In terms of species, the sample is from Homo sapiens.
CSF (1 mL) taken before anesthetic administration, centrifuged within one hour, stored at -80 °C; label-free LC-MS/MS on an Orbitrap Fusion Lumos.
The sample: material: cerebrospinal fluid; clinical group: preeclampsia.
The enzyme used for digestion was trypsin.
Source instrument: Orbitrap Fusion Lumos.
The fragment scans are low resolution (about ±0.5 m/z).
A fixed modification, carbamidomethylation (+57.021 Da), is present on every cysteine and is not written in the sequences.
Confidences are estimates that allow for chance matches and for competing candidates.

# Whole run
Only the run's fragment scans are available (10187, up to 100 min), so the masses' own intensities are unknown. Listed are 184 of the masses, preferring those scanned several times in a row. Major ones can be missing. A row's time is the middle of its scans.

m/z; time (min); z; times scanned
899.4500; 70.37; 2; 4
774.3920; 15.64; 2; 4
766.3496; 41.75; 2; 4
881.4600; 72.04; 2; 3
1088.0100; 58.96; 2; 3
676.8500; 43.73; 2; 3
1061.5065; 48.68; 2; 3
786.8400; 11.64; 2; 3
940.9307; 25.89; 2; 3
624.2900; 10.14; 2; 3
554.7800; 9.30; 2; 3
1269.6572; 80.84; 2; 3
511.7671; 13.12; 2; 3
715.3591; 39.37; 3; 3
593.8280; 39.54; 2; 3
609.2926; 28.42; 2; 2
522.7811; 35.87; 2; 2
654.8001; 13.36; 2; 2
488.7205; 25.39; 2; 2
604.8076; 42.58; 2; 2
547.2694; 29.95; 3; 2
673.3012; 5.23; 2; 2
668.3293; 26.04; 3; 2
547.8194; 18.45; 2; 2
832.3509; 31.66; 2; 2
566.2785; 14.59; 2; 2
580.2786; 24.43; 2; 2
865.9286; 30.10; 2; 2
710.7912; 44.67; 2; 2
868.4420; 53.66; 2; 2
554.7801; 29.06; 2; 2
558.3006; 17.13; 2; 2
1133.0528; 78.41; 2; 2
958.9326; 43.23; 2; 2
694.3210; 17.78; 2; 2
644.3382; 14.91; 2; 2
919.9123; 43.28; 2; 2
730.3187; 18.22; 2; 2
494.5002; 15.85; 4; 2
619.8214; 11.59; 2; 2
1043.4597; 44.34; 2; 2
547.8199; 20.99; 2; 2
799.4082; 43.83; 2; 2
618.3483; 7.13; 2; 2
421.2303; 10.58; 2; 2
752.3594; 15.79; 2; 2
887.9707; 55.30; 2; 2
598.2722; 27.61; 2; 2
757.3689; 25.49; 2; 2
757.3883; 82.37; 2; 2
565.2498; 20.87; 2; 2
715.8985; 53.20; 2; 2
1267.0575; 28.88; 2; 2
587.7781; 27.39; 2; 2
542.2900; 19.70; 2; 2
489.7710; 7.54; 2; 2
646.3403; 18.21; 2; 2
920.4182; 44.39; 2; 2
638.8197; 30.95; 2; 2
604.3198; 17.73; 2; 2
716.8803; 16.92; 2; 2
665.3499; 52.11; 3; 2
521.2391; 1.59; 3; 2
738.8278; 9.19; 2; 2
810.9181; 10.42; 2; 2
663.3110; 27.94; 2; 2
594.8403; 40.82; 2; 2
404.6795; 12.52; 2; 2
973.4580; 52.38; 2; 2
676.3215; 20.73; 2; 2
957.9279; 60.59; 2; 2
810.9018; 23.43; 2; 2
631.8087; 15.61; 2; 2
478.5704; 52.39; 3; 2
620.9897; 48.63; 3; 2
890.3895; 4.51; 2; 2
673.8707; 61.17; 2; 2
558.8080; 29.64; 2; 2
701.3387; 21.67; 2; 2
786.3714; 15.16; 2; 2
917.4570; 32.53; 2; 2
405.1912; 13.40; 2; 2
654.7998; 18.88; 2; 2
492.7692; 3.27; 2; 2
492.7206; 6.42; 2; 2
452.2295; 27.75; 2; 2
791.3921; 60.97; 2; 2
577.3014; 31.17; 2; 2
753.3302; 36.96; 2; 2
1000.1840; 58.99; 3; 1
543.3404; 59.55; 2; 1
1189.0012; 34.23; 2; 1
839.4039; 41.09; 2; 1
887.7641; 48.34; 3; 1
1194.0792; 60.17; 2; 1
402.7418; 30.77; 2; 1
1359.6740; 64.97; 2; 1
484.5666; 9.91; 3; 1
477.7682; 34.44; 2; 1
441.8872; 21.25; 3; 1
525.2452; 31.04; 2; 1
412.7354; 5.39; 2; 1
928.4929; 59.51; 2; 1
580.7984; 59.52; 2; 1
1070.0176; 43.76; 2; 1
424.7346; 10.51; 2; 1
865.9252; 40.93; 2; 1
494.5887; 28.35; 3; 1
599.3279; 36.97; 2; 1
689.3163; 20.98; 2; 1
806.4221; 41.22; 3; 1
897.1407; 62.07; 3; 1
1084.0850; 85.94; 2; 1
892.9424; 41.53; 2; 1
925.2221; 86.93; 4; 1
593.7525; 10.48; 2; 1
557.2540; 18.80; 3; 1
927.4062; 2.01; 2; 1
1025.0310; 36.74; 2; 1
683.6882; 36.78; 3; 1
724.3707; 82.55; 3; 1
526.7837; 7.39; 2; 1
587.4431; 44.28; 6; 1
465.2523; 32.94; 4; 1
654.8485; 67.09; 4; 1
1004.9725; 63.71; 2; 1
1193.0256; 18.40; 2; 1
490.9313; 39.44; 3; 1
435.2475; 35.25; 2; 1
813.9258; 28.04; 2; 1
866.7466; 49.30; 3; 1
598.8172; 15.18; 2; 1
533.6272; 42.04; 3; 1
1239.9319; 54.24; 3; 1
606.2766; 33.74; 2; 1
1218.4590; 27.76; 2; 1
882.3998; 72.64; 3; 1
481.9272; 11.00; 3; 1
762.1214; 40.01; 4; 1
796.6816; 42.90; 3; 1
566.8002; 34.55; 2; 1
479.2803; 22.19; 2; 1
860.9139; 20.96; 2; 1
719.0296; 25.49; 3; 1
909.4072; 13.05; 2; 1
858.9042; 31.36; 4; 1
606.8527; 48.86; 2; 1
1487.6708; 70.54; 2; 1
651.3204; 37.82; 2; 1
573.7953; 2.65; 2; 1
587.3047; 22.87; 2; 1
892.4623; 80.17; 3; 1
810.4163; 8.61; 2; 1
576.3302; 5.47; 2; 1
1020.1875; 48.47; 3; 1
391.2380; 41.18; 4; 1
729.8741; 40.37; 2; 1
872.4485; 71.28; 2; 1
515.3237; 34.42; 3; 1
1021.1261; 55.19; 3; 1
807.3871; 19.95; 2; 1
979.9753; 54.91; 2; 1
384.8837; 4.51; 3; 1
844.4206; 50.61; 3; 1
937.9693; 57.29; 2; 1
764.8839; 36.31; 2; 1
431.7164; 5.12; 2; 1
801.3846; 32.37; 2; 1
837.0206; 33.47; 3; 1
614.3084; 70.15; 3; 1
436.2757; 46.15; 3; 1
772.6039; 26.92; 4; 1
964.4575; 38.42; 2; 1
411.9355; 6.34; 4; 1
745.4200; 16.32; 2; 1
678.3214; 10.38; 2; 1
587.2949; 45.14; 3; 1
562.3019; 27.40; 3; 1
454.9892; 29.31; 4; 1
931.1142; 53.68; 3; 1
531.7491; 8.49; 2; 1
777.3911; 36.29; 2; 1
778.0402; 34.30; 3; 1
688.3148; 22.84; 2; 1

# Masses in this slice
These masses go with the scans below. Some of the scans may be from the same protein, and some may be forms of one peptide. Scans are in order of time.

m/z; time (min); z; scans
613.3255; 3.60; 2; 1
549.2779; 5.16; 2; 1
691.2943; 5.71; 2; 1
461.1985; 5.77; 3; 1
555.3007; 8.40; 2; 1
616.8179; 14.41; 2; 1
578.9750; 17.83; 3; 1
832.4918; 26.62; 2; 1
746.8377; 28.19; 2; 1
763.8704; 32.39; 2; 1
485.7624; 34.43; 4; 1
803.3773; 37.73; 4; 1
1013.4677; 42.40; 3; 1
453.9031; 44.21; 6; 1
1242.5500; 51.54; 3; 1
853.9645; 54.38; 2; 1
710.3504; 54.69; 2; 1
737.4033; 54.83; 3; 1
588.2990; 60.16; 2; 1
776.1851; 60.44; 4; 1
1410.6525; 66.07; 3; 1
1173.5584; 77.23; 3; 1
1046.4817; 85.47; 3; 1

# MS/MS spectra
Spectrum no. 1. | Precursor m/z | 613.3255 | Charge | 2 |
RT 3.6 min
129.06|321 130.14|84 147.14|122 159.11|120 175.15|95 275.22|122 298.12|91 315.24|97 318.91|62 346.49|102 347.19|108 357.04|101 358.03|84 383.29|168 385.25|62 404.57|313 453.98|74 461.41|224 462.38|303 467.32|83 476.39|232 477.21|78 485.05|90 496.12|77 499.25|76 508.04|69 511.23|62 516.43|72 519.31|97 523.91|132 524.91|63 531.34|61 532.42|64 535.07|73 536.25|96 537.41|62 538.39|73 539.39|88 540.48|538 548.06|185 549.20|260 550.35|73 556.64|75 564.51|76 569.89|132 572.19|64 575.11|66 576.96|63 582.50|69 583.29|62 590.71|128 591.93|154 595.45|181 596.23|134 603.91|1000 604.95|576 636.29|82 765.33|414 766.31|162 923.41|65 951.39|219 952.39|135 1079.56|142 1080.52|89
Proposed sequence: LRDNHEWKK
Reliability: 0.99
Assigned peaks: 603.91 -> prec-H2O^2 | 540.48 -> b8^2 | 765.33 -> b6 | 129.06 -> y1-H2O | 476.39 -> b7^2 | 461.41 -> y3 | 951.39 -> b7 | 383.29 -> b6^2 | 766.31 -> b6+i | 1079.56 -> b8 | 952.39 -> b7+i | 147.14 -> y1 | 275.22 -> y2 | 159.11 -> imm W | 1080.52 -> b8+i | 636.29 -> b5 | 499.25 -> b4 | 923.41 -> a7 | 572.19 -> y4-H2O | 385.25 -> b3

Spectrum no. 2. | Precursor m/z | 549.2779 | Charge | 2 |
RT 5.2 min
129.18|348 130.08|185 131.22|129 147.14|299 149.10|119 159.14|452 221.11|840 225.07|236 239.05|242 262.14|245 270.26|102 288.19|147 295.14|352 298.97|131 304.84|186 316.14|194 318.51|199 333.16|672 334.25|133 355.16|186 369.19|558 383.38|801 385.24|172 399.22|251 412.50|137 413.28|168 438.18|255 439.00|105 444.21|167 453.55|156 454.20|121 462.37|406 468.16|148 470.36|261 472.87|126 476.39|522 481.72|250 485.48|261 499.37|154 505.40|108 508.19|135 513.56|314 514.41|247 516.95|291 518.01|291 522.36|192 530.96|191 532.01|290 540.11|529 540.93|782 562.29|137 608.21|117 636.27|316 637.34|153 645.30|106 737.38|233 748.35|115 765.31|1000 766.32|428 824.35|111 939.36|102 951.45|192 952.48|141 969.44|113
Relative to scan 1, the neutral mass is about 128.10 Da lighter. The peaks in common include that scan's b3, b4, b5, b6, b6^2, b7, b7^2 and y1. Shifted by that mass: scan 1's y3 to 333.16 (y2 here).
Proposed sequence: LRDNHEWK
Reliability: 0.99
Assigned peaks: 765.31 -> b6 | 383.38 -> b6^2 | 333.16 -> y2 | 540.11 -> prec-H2O^2 | 476.39 -> b7^2 | 159.14 -> imm W | 766.32 -> b6+i | 462.37 -> y3 | 129.18 -> y1-H2O | 636.27 -> b5 | 147.14 -> y1 | 737.38 -> a6 | 316.14 -> y2-NH3 | 951.45 -> b7 | 385.24 -> b3 | 444.21 -> y3-H2O | 499.37 -> b4 | 637.34 -> b5+i | 952.48 -> b7+i | 748.35 -> b6-NH3 | 270.26 -> b2

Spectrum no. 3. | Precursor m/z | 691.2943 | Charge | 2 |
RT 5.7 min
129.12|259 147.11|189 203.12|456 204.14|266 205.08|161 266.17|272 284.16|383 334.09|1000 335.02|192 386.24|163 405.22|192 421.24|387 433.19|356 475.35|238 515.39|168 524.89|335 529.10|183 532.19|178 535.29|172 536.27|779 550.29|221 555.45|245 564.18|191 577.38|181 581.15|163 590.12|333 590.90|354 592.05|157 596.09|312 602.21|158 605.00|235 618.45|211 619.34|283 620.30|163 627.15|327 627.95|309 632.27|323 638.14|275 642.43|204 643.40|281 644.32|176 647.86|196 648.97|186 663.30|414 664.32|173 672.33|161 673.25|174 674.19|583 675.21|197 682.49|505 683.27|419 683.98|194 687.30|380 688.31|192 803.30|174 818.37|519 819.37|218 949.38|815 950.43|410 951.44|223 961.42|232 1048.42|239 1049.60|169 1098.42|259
Proposed sequence: SDMVMMHEHHK
Reliability: 0.99
Assigned peaks: 334.09 -> b3 | 949.38 -> y7 | 818.37 -> y6 | 682.49 -> prec-H2O^2 | 203.12 -> b2 | 950.43 -> y7+i | 421.24 -> y3 | 284.16 -> y2 | 687.30 -> y5 | 433.19 -> b4 | 524.89 -> y8^2 | 590.12 -> y9^2 | 266.17 -> y2-H2O | 1098.42 -> b9 | 129.12 -> y1-H2O | 1048.42 -> y8 | 475.35 -> y7^2 | 961.42 -> b8 | 550.29 -> y4 | 819.37 -> y6+i | 647.86 -> y10^2 | 405.22 -> a4 | 688.31 -> y5+i | 564.18 -> b5 | 147.11 -> y1 | 1049.60 -> y8+i

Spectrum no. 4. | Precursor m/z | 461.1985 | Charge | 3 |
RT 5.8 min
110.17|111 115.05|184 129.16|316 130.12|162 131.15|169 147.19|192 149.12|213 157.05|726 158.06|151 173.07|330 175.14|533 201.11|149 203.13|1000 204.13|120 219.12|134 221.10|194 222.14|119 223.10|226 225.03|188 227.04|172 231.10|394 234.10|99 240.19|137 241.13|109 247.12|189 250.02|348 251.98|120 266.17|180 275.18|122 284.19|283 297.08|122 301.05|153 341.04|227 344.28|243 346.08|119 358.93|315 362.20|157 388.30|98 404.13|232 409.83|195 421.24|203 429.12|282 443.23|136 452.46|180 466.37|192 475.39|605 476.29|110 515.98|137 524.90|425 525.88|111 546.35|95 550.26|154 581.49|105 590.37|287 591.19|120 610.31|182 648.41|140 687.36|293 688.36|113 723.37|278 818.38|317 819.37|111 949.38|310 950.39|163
Same neutral mass as scan 3, at another charge and at about the same time. Recurring here: that scan's y3, y4, y5, y6, y7, y7^2, y8^2 and y9^2.
Proposed sequence: SDMVMMHEHHK
Reliability: 0.99
Assigned peaks: 203.13 -> b2 | 475.39 -> y7^2 | 175.14 -> a2 | 524.90 -> y8^2 | 818.38 -> y6 | 129.16 -> y1-H2O | 949.38 -> y7 | 687.36 -> y5 | 590.37 -> y9^2 | 284.19 -> y2 | 344.28 -> y5^2 | 421.24 -> y3 | 409.83 -> y6^2 | 147.19 -> y1 | 266.17 -> y2-H2O | 950.39 -> y7+i | 550.26 -> y4 | 688.36 -> y5+i | 819.37 -> y6+i | 110.17 -> imm H

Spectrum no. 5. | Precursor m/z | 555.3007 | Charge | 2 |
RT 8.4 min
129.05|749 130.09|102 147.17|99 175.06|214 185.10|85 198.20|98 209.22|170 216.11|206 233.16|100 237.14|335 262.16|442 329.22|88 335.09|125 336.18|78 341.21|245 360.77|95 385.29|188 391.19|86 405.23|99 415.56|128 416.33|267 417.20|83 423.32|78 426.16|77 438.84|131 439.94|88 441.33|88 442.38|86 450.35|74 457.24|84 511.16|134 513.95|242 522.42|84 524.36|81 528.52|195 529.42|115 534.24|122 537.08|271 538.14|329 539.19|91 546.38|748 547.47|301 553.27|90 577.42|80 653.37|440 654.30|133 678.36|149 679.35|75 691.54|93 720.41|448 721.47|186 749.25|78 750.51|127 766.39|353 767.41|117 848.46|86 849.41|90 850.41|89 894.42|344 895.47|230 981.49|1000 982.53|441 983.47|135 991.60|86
Proposed sequence: KSQLVYQ[+0.9840]SR
Reliability: 0.98
Assigned peaks: 981.49 -> y8 | 546.38 -> prec-H2O^2 | 262.16 -> y2 | 982.53 -> y8+i | 653.37 -> y5 | 766.39 -> y6 | 894.42 -> y7 | 895.47 -> y7+i | 175.06 -> y1 | 216.11 -> b2 | 654.30 -> y5+i | 767.41 -> y6+i | 198.20 -> b2-H2O | 391.19 -> y3 | 848.46 -> b7 | 457.24 -> b4 | 749.25 -> y6-NH3

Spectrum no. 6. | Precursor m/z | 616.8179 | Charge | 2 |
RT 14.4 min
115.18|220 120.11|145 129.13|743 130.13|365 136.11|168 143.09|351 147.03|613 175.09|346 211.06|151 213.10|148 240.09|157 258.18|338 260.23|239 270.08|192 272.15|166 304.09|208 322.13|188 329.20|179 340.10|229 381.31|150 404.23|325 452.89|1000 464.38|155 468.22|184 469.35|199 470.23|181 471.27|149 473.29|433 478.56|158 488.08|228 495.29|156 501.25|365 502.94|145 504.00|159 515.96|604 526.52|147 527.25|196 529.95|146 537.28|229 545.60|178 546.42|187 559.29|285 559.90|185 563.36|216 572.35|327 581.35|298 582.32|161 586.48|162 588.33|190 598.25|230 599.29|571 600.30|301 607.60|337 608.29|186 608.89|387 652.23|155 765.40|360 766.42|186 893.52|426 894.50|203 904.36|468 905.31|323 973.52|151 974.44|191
Proposed sequence: DSHKIDNYLK
Reliability: 0.99
Assigned peaks: 129.13 -> y1-H2O | 147.03 -> y1 | 515.96 -> y8^2 | 893.52 -> y7 | 765.40 -> y6 | 175.09 -> a2 | 607.60 -> prec-H2O^2 | 581.35 -> b5 | 559.29 -> y9^2 | 260.23 -> y2 | 340.10 -> b3 | 537.28 -> y4 | 563.36 -> b5-H2O | 894.50 -> y7+i | 322.13 -> b3-H2O | 766.42 -> y6+i | 468.22 -> b4 | 136.11 -> imm Y | 652.23 -> y5 | 973.52 -> b8

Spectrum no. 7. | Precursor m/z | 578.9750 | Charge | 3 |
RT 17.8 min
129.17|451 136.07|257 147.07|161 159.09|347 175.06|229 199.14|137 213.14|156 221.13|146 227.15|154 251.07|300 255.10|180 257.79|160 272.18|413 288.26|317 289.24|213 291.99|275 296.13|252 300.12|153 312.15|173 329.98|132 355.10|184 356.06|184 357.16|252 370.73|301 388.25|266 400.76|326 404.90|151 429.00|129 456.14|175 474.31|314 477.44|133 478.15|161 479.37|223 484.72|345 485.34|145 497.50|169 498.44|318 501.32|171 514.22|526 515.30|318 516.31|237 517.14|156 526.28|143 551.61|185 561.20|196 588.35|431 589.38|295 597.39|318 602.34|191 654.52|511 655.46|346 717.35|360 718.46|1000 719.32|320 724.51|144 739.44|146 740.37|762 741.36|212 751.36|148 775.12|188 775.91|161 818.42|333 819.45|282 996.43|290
Proposed sequence: WLKNGYAYHKGELR
Reliability: 0.99
Assigned peaks: 718.46 -> y12^2 | 654.52 -> y11^2 | 272.18 -> a2 | 159.09 -> imm W | 597.39 -> y10^2 | 288.26 -> y2 | 474.31 -> y4 | 996.43 -> b8 | 136.07 -> imm Y | 175.06 -> y1 | 602.34 -> y5 | 775.12 -> y13^2 | 300.12 -> b2 | 739.44 -> y6 | 724.51 -> b12^2

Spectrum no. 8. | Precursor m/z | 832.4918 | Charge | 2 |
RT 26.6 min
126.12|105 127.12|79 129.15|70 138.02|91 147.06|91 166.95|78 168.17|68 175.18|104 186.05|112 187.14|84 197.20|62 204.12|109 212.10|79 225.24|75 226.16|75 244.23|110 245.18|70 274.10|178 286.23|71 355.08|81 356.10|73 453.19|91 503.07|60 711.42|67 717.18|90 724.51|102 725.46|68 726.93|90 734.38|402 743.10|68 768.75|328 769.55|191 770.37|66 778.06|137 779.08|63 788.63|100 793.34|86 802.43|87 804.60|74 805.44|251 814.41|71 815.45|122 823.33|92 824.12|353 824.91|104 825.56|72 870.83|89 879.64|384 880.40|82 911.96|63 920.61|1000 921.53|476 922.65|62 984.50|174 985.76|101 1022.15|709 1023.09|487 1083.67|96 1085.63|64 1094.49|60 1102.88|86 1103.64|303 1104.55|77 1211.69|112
Proposed sequence: KPNLQVFLGKHNLR
Reliability: 0.90
Assigned peaks: 768.75 -> y13^2 | 984.50 -> y8 | 1211.69 -> y10 | 175.18 -> y1 | 724.51 -> y6 | 1083.67 -> y9 | 823.33 -> prec-H2O^2 | 453.19 -> b4 | 226.16 -> b2

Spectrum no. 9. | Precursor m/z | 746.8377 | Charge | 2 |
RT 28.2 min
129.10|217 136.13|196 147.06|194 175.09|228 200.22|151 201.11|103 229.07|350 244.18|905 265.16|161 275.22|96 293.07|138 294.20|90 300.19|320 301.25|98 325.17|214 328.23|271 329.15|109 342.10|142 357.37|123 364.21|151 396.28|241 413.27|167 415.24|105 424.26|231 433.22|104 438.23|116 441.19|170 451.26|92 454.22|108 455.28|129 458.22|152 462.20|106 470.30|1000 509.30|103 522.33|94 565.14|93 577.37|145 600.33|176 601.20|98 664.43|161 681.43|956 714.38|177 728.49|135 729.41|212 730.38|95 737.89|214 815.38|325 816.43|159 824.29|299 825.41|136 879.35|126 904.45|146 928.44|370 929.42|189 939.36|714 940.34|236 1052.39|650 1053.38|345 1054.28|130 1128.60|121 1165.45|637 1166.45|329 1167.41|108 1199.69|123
Proposed sequence: GGNVLLDCSAESDR
Reliability: 0.99
Assigned peaks: 470.30 -> y8^2 | 939.36 -> y8 | 1052.39 -> y9 | 1165.45 -> y10 | 229.07 -> b3 | 1053.38 -> y9+i | 1166.45 -> y10+i | 300.19 -> a4 | 824.29 -> y7 | 328.23 -> b4 | 940.34 -> y8+i | 424.26 -> b5-NH3 | 175.09 -> y1 | 737.89 -> prec-H2O^2 | 441.19 -> b5 | 413.27 -> a5 | 577.37 -> y5 | 825.41 -> y7+i

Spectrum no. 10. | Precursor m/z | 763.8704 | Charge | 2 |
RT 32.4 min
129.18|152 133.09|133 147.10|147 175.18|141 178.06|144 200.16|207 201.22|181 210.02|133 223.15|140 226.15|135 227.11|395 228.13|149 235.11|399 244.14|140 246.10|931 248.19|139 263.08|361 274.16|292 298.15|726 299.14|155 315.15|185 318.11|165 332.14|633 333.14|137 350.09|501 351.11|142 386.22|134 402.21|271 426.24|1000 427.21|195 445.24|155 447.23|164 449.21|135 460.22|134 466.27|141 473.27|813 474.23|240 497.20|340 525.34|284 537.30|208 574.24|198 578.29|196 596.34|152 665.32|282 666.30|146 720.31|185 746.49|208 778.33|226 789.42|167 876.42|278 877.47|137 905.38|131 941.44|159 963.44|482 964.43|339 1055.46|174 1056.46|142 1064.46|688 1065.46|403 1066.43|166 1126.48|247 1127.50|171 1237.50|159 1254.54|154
Proposed sequence: DFSLTSSSQTPGATK
Reliability: 0.99
Assigned peaks: 473.27 -> y5 | 1064.46 -> y11 | 332.14 -> b3-H2O | 350.09 -> b3 | 963.44 -> y10 | 1065.46 -> y11+i | 235.11 -> a2 | 263.08 -> b2 | 964.43 -> y10+i | 876.42 -> y9 | 474.23 -> y5+i | 574.24 -> y6 | 720.31 -> b7-H2O | 789.42 -> y8 | 445.24 -> b4-H2O | 147.10 -> y1 | 351.11 -> b3+i | 248.19 -> y2 | 877.47 -> y9+i

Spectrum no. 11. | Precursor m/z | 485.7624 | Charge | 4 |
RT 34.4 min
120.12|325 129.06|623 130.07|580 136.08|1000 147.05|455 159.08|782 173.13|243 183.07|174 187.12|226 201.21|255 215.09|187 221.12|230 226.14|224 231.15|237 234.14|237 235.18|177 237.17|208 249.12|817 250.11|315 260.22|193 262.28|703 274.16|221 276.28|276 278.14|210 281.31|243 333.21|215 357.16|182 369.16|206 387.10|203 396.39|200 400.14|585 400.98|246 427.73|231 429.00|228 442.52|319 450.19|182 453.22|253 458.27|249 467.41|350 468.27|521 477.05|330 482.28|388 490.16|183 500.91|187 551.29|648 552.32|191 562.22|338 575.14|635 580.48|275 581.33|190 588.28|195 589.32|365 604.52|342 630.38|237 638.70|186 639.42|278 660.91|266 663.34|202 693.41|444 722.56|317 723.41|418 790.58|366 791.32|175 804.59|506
Proposed sequence: SIRGHLQGYRIYYWK
Reliability: 0.99
Assigned peaks: 136.08 -> imm Y | 159.08 -> imm W | 551.29 -> b5 | 575.14 -> y8^2 | 129.06 -> y1-H2O | 804.59 -> b13^2 | 147.05 -> y1 | 276.28 -> b5^2 | 201.21 -> b2 | 173.13 -> a2 | 333.21 -> y2 | 552.32 -> b5+i | 638.70 -> y9^2 | 357.16 -> b3 | 183.07 -> b2-H2O

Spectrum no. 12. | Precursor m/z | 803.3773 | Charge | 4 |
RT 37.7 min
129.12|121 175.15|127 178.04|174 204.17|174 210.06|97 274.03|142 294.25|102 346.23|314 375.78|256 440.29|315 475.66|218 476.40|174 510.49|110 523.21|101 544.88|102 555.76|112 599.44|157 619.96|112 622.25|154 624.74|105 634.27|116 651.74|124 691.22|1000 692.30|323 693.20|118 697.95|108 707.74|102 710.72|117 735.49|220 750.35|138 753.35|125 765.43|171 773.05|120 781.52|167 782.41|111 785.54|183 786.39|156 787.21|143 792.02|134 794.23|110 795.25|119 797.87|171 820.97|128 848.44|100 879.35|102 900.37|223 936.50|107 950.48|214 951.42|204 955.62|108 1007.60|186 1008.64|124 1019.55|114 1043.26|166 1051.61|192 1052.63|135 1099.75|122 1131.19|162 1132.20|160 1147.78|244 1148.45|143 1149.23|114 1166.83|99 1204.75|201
Proposed sequence: RHQEAQEACSSQGLILHGSGM[+15.9949]LLPCGSDR
Reliability: 0.99
Assigned peaks: 691.22 -> y6 | 692.30 -> y6+i | 440.29 -> b7^2 | 346.23 -> y6^2 | 375.78 -> b6^2 | 1147.78 -> b21^2 | 900.37 -> y17^2 or y8-NH3 | 735.49 -> b13^2 | 475.66 -> b8^2 | 950.48 -> b8 | 1007.60 -> y19^2 | 1131.19 -> y21^2 | 599.44 -> b10^2 | 622.25 -> b5 | 750.35 -> b6 | 792.02 -> b14^2 | 175.15 -> y1 | 129.12 -> a1 | 555.76 -> b9^2 | 879.35 -> b7 | 294.25 -> b2 | 848.44 -> b15^2 | 1166.83 -> y22^2

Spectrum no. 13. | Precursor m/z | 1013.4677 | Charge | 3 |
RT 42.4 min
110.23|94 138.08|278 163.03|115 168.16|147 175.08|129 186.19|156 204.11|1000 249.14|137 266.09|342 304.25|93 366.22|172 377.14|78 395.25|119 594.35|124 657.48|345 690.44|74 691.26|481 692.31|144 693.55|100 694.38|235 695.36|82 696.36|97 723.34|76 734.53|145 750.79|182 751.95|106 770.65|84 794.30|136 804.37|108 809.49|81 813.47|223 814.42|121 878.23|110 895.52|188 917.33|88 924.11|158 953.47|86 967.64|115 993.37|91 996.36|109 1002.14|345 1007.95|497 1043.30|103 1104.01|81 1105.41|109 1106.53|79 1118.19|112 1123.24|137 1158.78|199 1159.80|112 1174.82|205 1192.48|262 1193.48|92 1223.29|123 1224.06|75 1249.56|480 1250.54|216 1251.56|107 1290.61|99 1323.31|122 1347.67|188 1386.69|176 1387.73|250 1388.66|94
Proposed sequence: HQEAQEACSSQGLILHGSGMLLPCGSDR
Reliability: 0.99
Assigned peaks: 691.26 -> y6 | 1249.56 -> y12 | 657.48 -> b12^2 | 266.09 -> b2 | 1192.48 -> y11 | 1250.54 -> y12+i | 1174.82 -> b22^2 | 1158.78 -> y22^2 | 895.52 -> b16^2 | 750.79 -> y14^2 | 1386.69 -> y13 | 924.11 -> b17^2 | 692.31 -> y6+i | 1123.24 -> y21^2 | 249.14 -> b2-NH3 | 794.30 -> b7 | 175.08 -> y1 | 594.35 -> y5 or b5 | 1223.29 -> y23^2 or b23^2 | 395.25 -> b3 | 967.64 -> b18^2 | 1118.19 -> b21^2 | 1105.41 -> y10 | 996.36 -> b19^2 | 804.37 -> y7 | 1043.30 -> y20^2 | 1193.48 -> y11+i | 917.33 -> y8 or b26^3 | 770.65 -> b14^2 | 1106.53 -> y10+i | 723.34 -> b6

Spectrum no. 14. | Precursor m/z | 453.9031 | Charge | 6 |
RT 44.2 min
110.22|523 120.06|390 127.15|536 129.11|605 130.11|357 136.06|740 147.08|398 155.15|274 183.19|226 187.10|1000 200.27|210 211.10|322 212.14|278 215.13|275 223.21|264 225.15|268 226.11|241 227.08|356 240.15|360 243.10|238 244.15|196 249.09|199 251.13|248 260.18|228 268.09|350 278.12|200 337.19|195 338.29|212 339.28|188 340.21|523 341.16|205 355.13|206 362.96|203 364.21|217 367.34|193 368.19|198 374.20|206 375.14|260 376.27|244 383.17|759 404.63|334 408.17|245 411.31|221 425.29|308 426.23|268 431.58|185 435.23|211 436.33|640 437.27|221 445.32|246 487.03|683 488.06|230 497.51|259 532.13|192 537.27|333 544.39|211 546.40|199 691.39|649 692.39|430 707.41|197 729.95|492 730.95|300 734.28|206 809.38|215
Proposed sequence: GPLEHLYSLHIPNCDKHGLYNLK
Reliability: 0.99
Assigned peaks: 136.06 -> imm Y | 487.03 -> y12^3 or y8^2 | 691.39 -> y17^3 | 129.11 -> y1-H2O | 127.15 -> a2 | 110.22 -> imm H | 729.95 -> y12^2 | 147.08 -> y1 | 240.15 -> a3 | 268.09 -> b3 | 537.27 -> y4 | 155.15 -> b2 | 243.10 -> y2-NH3 | 260.18 -> y2 | 374.20 -> y3 | 707.41 -> y6

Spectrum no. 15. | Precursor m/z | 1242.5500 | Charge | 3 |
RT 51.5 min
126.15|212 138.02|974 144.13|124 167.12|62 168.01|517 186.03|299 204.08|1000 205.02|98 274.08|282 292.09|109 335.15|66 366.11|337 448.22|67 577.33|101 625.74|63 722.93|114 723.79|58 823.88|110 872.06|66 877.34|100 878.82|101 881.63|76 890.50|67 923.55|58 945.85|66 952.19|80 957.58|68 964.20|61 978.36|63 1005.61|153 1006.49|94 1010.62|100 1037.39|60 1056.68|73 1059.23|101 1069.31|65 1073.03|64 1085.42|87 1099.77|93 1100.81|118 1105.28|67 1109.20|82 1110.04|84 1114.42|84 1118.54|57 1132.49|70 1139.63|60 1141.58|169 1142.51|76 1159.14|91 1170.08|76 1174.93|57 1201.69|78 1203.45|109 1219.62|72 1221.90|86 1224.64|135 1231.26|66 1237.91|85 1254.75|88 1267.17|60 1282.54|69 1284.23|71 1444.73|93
Proposed sequence: RKEAEGTEEGGEEEDDEEM[+15.9949]DPQTIDSLIELSTK
Reliability: 0.90
Assigned peaks: 168.01 -> y3^2 | 1141.58 -> b20^2 | 1005.61 -> y9 | 722.93 -> y13^2 or b19^3 | 823.88 -> b15^2 | 577.33 -> y5 | 1010.62 -> b18^2 | 1006.49 -> y9+i | 1444.73 -> y13 | 1201.69 -> y11-H2O | 881.63 -> b16^2 | 1219.62 -> y11 | 1132.49 -> b20-H2O^2 | 1282.54 -> y22-H2O^2 | 448.22 -> y4 | 890.50 -> y8 | 335.15 -> y3 | 945.85 -> b17^2 | 1118.54 -> y10

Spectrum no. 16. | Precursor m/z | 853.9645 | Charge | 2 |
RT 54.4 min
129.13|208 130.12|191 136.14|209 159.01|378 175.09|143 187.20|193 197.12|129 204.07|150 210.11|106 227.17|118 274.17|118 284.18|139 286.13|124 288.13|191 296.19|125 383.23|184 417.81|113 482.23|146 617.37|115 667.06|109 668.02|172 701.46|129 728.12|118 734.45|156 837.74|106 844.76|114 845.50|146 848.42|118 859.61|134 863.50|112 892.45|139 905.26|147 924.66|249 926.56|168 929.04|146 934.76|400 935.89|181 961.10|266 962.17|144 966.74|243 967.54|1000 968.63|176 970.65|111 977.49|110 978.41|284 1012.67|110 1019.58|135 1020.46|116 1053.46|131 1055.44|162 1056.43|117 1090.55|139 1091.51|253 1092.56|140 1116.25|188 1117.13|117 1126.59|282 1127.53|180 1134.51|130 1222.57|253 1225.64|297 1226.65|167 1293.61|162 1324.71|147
Proposed sequence: WPVVVAEGEGQGPLIR
Reliability: 0.99
Assigned peaks: 967.54 -> b9 | 1225.64 -> y12 | 1126.59 -> y11 | 288.13 -> y2 | 383.23 -> b3 | 1127.53 -> y11+i | 968.63 -> b9+i | 926.56 -> y9 | 1226.65 -> y12+i | 1055.44 -> y10 | 1324.71 -> y13 | 482.23 -> b4 | 175.09 -> y1 | 284.18 -> b2 | 1134.51 -> b11-H2O | 1056.43 -> y10+i

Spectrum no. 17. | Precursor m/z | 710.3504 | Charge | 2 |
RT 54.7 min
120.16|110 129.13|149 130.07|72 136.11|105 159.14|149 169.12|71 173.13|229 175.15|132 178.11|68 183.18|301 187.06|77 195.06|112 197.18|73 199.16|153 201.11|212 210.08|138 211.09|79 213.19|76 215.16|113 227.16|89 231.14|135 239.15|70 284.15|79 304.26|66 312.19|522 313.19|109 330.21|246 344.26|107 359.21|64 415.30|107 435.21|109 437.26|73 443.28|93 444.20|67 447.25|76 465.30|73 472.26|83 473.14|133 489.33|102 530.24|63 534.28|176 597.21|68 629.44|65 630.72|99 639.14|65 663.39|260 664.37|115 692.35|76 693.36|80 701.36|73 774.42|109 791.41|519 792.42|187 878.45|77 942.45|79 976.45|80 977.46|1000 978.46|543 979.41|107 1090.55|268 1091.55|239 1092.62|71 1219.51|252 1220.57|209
Proposed sequence: EAEIM[+15.9949]LHYIER
Reliability: 0.99
Assigned peaks: 977.46 -> y7 | 978.46 -> y7+i | 312.19 -> b3-H2O | 183.18 -> b2-H2O | 1090.55 -> y8 | 1219.51 -> y9 | 330.21 -> b3 | 173.13 -> a2 | 201.11 -> b2 | 1220.57 -> y9+i | 175.15 -> y1 | 415.30 -> a4 | 136.11 -> imm Y | 489.33 -> y7^2 | 443.28 -> b4 | 701.36 -> prec-H2O^2 | 304.26 -> y2 | 359.21 -> y5^2

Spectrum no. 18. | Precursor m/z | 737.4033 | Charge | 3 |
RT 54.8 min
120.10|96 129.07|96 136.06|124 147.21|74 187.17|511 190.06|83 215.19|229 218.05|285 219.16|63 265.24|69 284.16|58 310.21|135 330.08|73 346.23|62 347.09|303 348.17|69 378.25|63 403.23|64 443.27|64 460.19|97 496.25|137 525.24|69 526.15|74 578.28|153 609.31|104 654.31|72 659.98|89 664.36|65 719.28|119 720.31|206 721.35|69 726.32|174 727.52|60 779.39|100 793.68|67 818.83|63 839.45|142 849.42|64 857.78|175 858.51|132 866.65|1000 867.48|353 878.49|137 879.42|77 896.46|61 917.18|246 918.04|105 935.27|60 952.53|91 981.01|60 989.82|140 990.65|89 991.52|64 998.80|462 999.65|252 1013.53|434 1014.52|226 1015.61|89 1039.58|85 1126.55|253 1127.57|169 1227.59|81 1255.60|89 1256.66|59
Proposed sequence: TIYTPGSTVLYRIFTVNHK
Reliability: 0.99
Assigned peaks: 866.65 -> y15^2 | 187.17 -> a2 | 998.80 -> y17^2 | 917.18 -> y16^2 | 215.19 -> b2 | 720.31 -> b7 | 857.78 -> b15^2 or y15-H2O^2 | 578.28 -> y15^3 | 858.51 -> y7 | 136.06 -> imm Y | 129.07 -> y1-H2O | 120.10 -> imm F | 147.21 -> y1 | 721.35 -> b7+i | 378.25 -> b3 | 284.16 -> y2

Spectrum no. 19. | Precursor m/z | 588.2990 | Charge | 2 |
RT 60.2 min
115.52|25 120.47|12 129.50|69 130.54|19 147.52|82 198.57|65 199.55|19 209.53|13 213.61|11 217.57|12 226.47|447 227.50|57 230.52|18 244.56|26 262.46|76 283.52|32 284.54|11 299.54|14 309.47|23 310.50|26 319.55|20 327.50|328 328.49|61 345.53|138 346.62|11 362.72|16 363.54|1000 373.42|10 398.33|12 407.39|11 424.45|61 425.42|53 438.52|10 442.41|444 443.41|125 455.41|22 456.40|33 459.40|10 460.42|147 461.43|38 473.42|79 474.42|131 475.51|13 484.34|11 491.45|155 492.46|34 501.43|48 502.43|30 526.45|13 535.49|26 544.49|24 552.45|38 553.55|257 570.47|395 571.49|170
Proposed sequence: KTDKNPEESK
Reliability: 0.85
Assigned peaks: 363.54 -> y3 | 327.50 -> b3-H2O | 345.53 -> b3 | 147.52 -> y1 | 473.42 -> b4 | 456.40 -> b4-NH3 | 455.41 -> b4-H2O

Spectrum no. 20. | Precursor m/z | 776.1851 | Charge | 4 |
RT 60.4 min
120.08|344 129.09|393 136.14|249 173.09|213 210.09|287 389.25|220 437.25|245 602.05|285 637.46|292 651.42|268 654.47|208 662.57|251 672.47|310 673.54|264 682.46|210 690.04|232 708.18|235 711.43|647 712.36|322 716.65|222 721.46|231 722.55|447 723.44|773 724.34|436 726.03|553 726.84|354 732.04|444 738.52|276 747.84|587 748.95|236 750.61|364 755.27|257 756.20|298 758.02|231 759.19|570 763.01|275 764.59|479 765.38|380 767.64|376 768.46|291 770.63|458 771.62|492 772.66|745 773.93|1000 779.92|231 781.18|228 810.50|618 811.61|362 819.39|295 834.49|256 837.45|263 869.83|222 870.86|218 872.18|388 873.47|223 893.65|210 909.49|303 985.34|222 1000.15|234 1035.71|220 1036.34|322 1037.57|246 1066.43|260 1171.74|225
Proposed sequence: QVRPIVGPFHAVLKLEMNYVVGGVVSHR
Reliability: 0.90
Assigned peaks: 711.43 -> y7 | 810.50 -> y8 | 732.04 -> b19^3 | 750.61 -> b7 | 811.61 -> y8+i | 120.08 -> imm F | 712.36 -> y7+i | 909.49 -> y9 | 637.46 -> y6-NH3 | 210.09 -> b2-H2O | 602.05 -> b11^2 | 763.01 -> b14-H2O^2 | 651.42 -> b12^2 | 136.14 -> imm Y | 708.18 -> b13^2 | 654.47 -> y6

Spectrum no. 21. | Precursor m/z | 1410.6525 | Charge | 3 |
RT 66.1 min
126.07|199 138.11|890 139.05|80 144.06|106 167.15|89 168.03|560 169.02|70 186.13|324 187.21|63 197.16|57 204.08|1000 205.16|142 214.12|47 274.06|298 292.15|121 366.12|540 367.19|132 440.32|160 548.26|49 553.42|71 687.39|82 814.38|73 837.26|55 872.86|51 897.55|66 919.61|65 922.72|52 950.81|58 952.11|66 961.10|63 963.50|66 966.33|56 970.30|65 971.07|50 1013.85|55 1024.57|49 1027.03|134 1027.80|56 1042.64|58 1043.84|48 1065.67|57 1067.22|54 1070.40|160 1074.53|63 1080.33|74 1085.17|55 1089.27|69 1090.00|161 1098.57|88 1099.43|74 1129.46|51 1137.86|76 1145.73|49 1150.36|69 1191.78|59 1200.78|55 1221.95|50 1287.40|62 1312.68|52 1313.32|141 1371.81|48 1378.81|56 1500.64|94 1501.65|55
Proposed sequence: KVDGSLSPQWTTAEPTLQIPSVSFEDEGTYECEAENSK
Reliability: 0.90
Assigned peaks: 1027.03 -> b19^2 | 1500.64 -> b14 or b28^2 | 1098.57 -> b10 | 687.39 -> b7 | 1099.43 -> b10+i | 1287.40 -> y11 | 966.33 -> y8 | 837.26 -> y7 | 1129.46 -> y9 | 548.26 -> y5 | 1371.81 -> b13

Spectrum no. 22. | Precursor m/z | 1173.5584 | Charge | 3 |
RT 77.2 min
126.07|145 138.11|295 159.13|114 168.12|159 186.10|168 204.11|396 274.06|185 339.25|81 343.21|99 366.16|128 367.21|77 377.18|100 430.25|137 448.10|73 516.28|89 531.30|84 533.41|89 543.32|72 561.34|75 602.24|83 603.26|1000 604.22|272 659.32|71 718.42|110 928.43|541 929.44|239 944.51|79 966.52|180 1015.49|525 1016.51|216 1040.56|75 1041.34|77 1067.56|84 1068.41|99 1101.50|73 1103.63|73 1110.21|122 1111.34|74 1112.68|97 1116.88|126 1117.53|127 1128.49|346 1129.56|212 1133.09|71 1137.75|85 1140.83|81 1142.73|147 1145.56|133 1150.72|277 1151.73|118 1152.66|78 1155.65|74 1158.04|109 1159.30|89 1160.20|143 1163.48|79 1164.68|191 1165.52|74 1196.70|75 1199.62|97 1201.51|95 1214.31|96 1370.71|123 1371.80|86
Proposed sequence: LSCSLPGSCEAGPPLTFSWTGNALSPLDPETTR
Reliability: 0.90
Assigned peaks: 603.26 -> y5 | 928.43 -> y8 | 1015.49 -> y9 | 1128.49 -> y10 | 1150.72 -> y21^2 | 604.22 -> y5+i | 929.44 -> y8+i | 1016.51 -> y9+i | 1129.56 -> y10+i | 1370.71 -> y13 | 159.13 -> imm W | 718.42 -> y6 | 377.18 -> y3 | 343.21 -> b3-H2O | 1199.62 -> y11 | 1201.51 -> b12-H2O | 1371.80 -> y13+i | 944.51 -> b9-H2O | 561.34 -> b5 | 1103.63 -> b21^2 | 448.10 -> b4 | 543.32 -> b5-H2O

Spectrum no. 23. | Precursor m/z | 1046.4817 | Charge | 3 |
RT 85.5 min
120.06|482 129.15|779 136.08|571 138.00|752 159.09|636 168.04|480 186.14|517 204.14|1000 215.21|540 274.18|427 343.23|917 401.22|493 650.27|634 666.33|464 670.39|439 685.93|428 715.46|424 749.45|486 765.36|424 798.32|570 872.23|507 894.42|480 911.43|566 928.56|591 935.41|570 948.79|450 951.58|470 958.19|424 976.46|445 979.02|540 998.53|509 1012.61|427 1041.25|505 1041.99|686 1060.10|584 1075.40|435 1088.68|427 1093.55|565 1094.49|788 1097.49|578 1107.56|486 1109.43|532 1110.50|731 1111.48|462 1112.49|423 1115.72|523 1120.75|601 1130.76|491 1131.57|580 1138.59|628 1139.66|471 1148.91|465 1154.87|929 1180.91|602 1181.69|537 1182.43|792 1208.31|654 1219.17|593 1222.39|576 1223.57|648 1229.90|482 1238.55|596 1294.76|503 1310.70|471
Proposed sequence: QSVGNEAEIWLGLNDMAAEGTWVDM[+15.9949]TGAR
Reliability: 0.60
Could also be: QSVGNEAEIWLGLNDM[+15.9949]AAEGTWVDMTGAR (0.30)
Assigned peaks for the leading candidate: 1094.49 -> b21^2 | 159.09 -> imm W | 1238.55 -> y11 | 928.56 -> b9 | 1109.43 -> y10 | 951.58 -> y8 | 666.33 -> y6 | 1012.61 -> y19^2 | 765.36 -> y7

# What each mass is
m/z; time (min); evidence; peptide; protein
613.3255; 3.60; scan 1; LRDNHEWKK; RNASET2
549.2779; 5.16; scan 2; LRDNHEWK; RNASET2
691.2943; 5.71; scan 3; SDMVMMHEHHK; PAM
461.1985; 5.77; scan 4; SDMVMMHEHHK; PAM
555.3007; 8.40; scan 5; KSQLVYQ[+0.9840]SR; LGALS3BP
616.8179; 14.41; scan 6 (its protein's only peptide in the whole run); DSHKIDNYLK; PRL (rests on one peptide)
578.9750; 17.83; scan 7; WLKNGYAYHKGELR; CNTN1
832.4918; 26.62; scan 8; KPNLQVFLGKHNLR; KLK6
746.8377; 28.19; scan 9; GGNVLLDCSAESDR; DCC
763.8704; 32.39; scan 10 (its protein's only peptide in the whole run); DFSLTSSSQTPGATK; PODXL2 (rests on one peptide)
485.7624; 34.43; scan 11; SIRGHLQGYRIYYWK; NRCAM
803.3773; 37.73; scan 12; RHQEAQEACSSQGLILHGSGM[+15.9949]LLPCGSDR; APLP1
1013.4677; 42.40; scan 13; HQEAQEACSSQGLILHGSGMLLPCGSDR; APLP1
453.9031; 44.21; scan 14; GPLEHLYSLHIPNCDKHGLYNLK; IGFBP2
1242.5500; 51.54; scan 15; RKEAEGTEEGGEEEDDEEM[+15.9949]DPQTIDSLIELSTK; VGF
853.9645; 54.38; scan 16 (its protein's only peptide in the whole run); WPVVVAEGEGQGPLIR; TMEM132C (rests on one peptide)
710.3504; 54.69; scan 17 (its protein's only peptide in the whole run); EAEIM[+15.9949]LHYIER; CLHC1 (rests on one peptide)
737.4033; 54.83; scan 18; TIYTPGSTVLYRIFTVNHK; C3
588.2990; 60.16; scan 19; KTDKNPEESK; LYVE1
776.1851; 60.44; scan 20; QVRPIVGPFHAVLKLEMNYVVGGVVSHR; FBLN1
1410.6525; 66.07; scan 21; KVDGSLSPQWTTAEPTLQIPSVSFEDEGTYECEAENSK; CNTN2
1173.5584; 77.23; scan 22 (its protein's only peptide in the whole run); LSCSLPGSCEAGPPLTFSWTGNALSPLDPETTR; SIGLEC14 (or a close relative) (rests on one peptide)
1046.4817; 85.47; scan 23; QSVGNEAEIWLGLNDMAAEGTWVDM[+15.9949]TGAR (site uncertain); CLEC3B

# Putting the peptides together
- Scans 1 and 2: 2 peptides of Ribonuclease T2 (RNASET2, O00584). These scans cover residues 28-36 of its 256 residues.
- Scans 12 and 13: 2 peptides of Amyloid beta precursor like protein 1 (APLP1, P51693). These scans cover residues 173-201 of its 650 residues.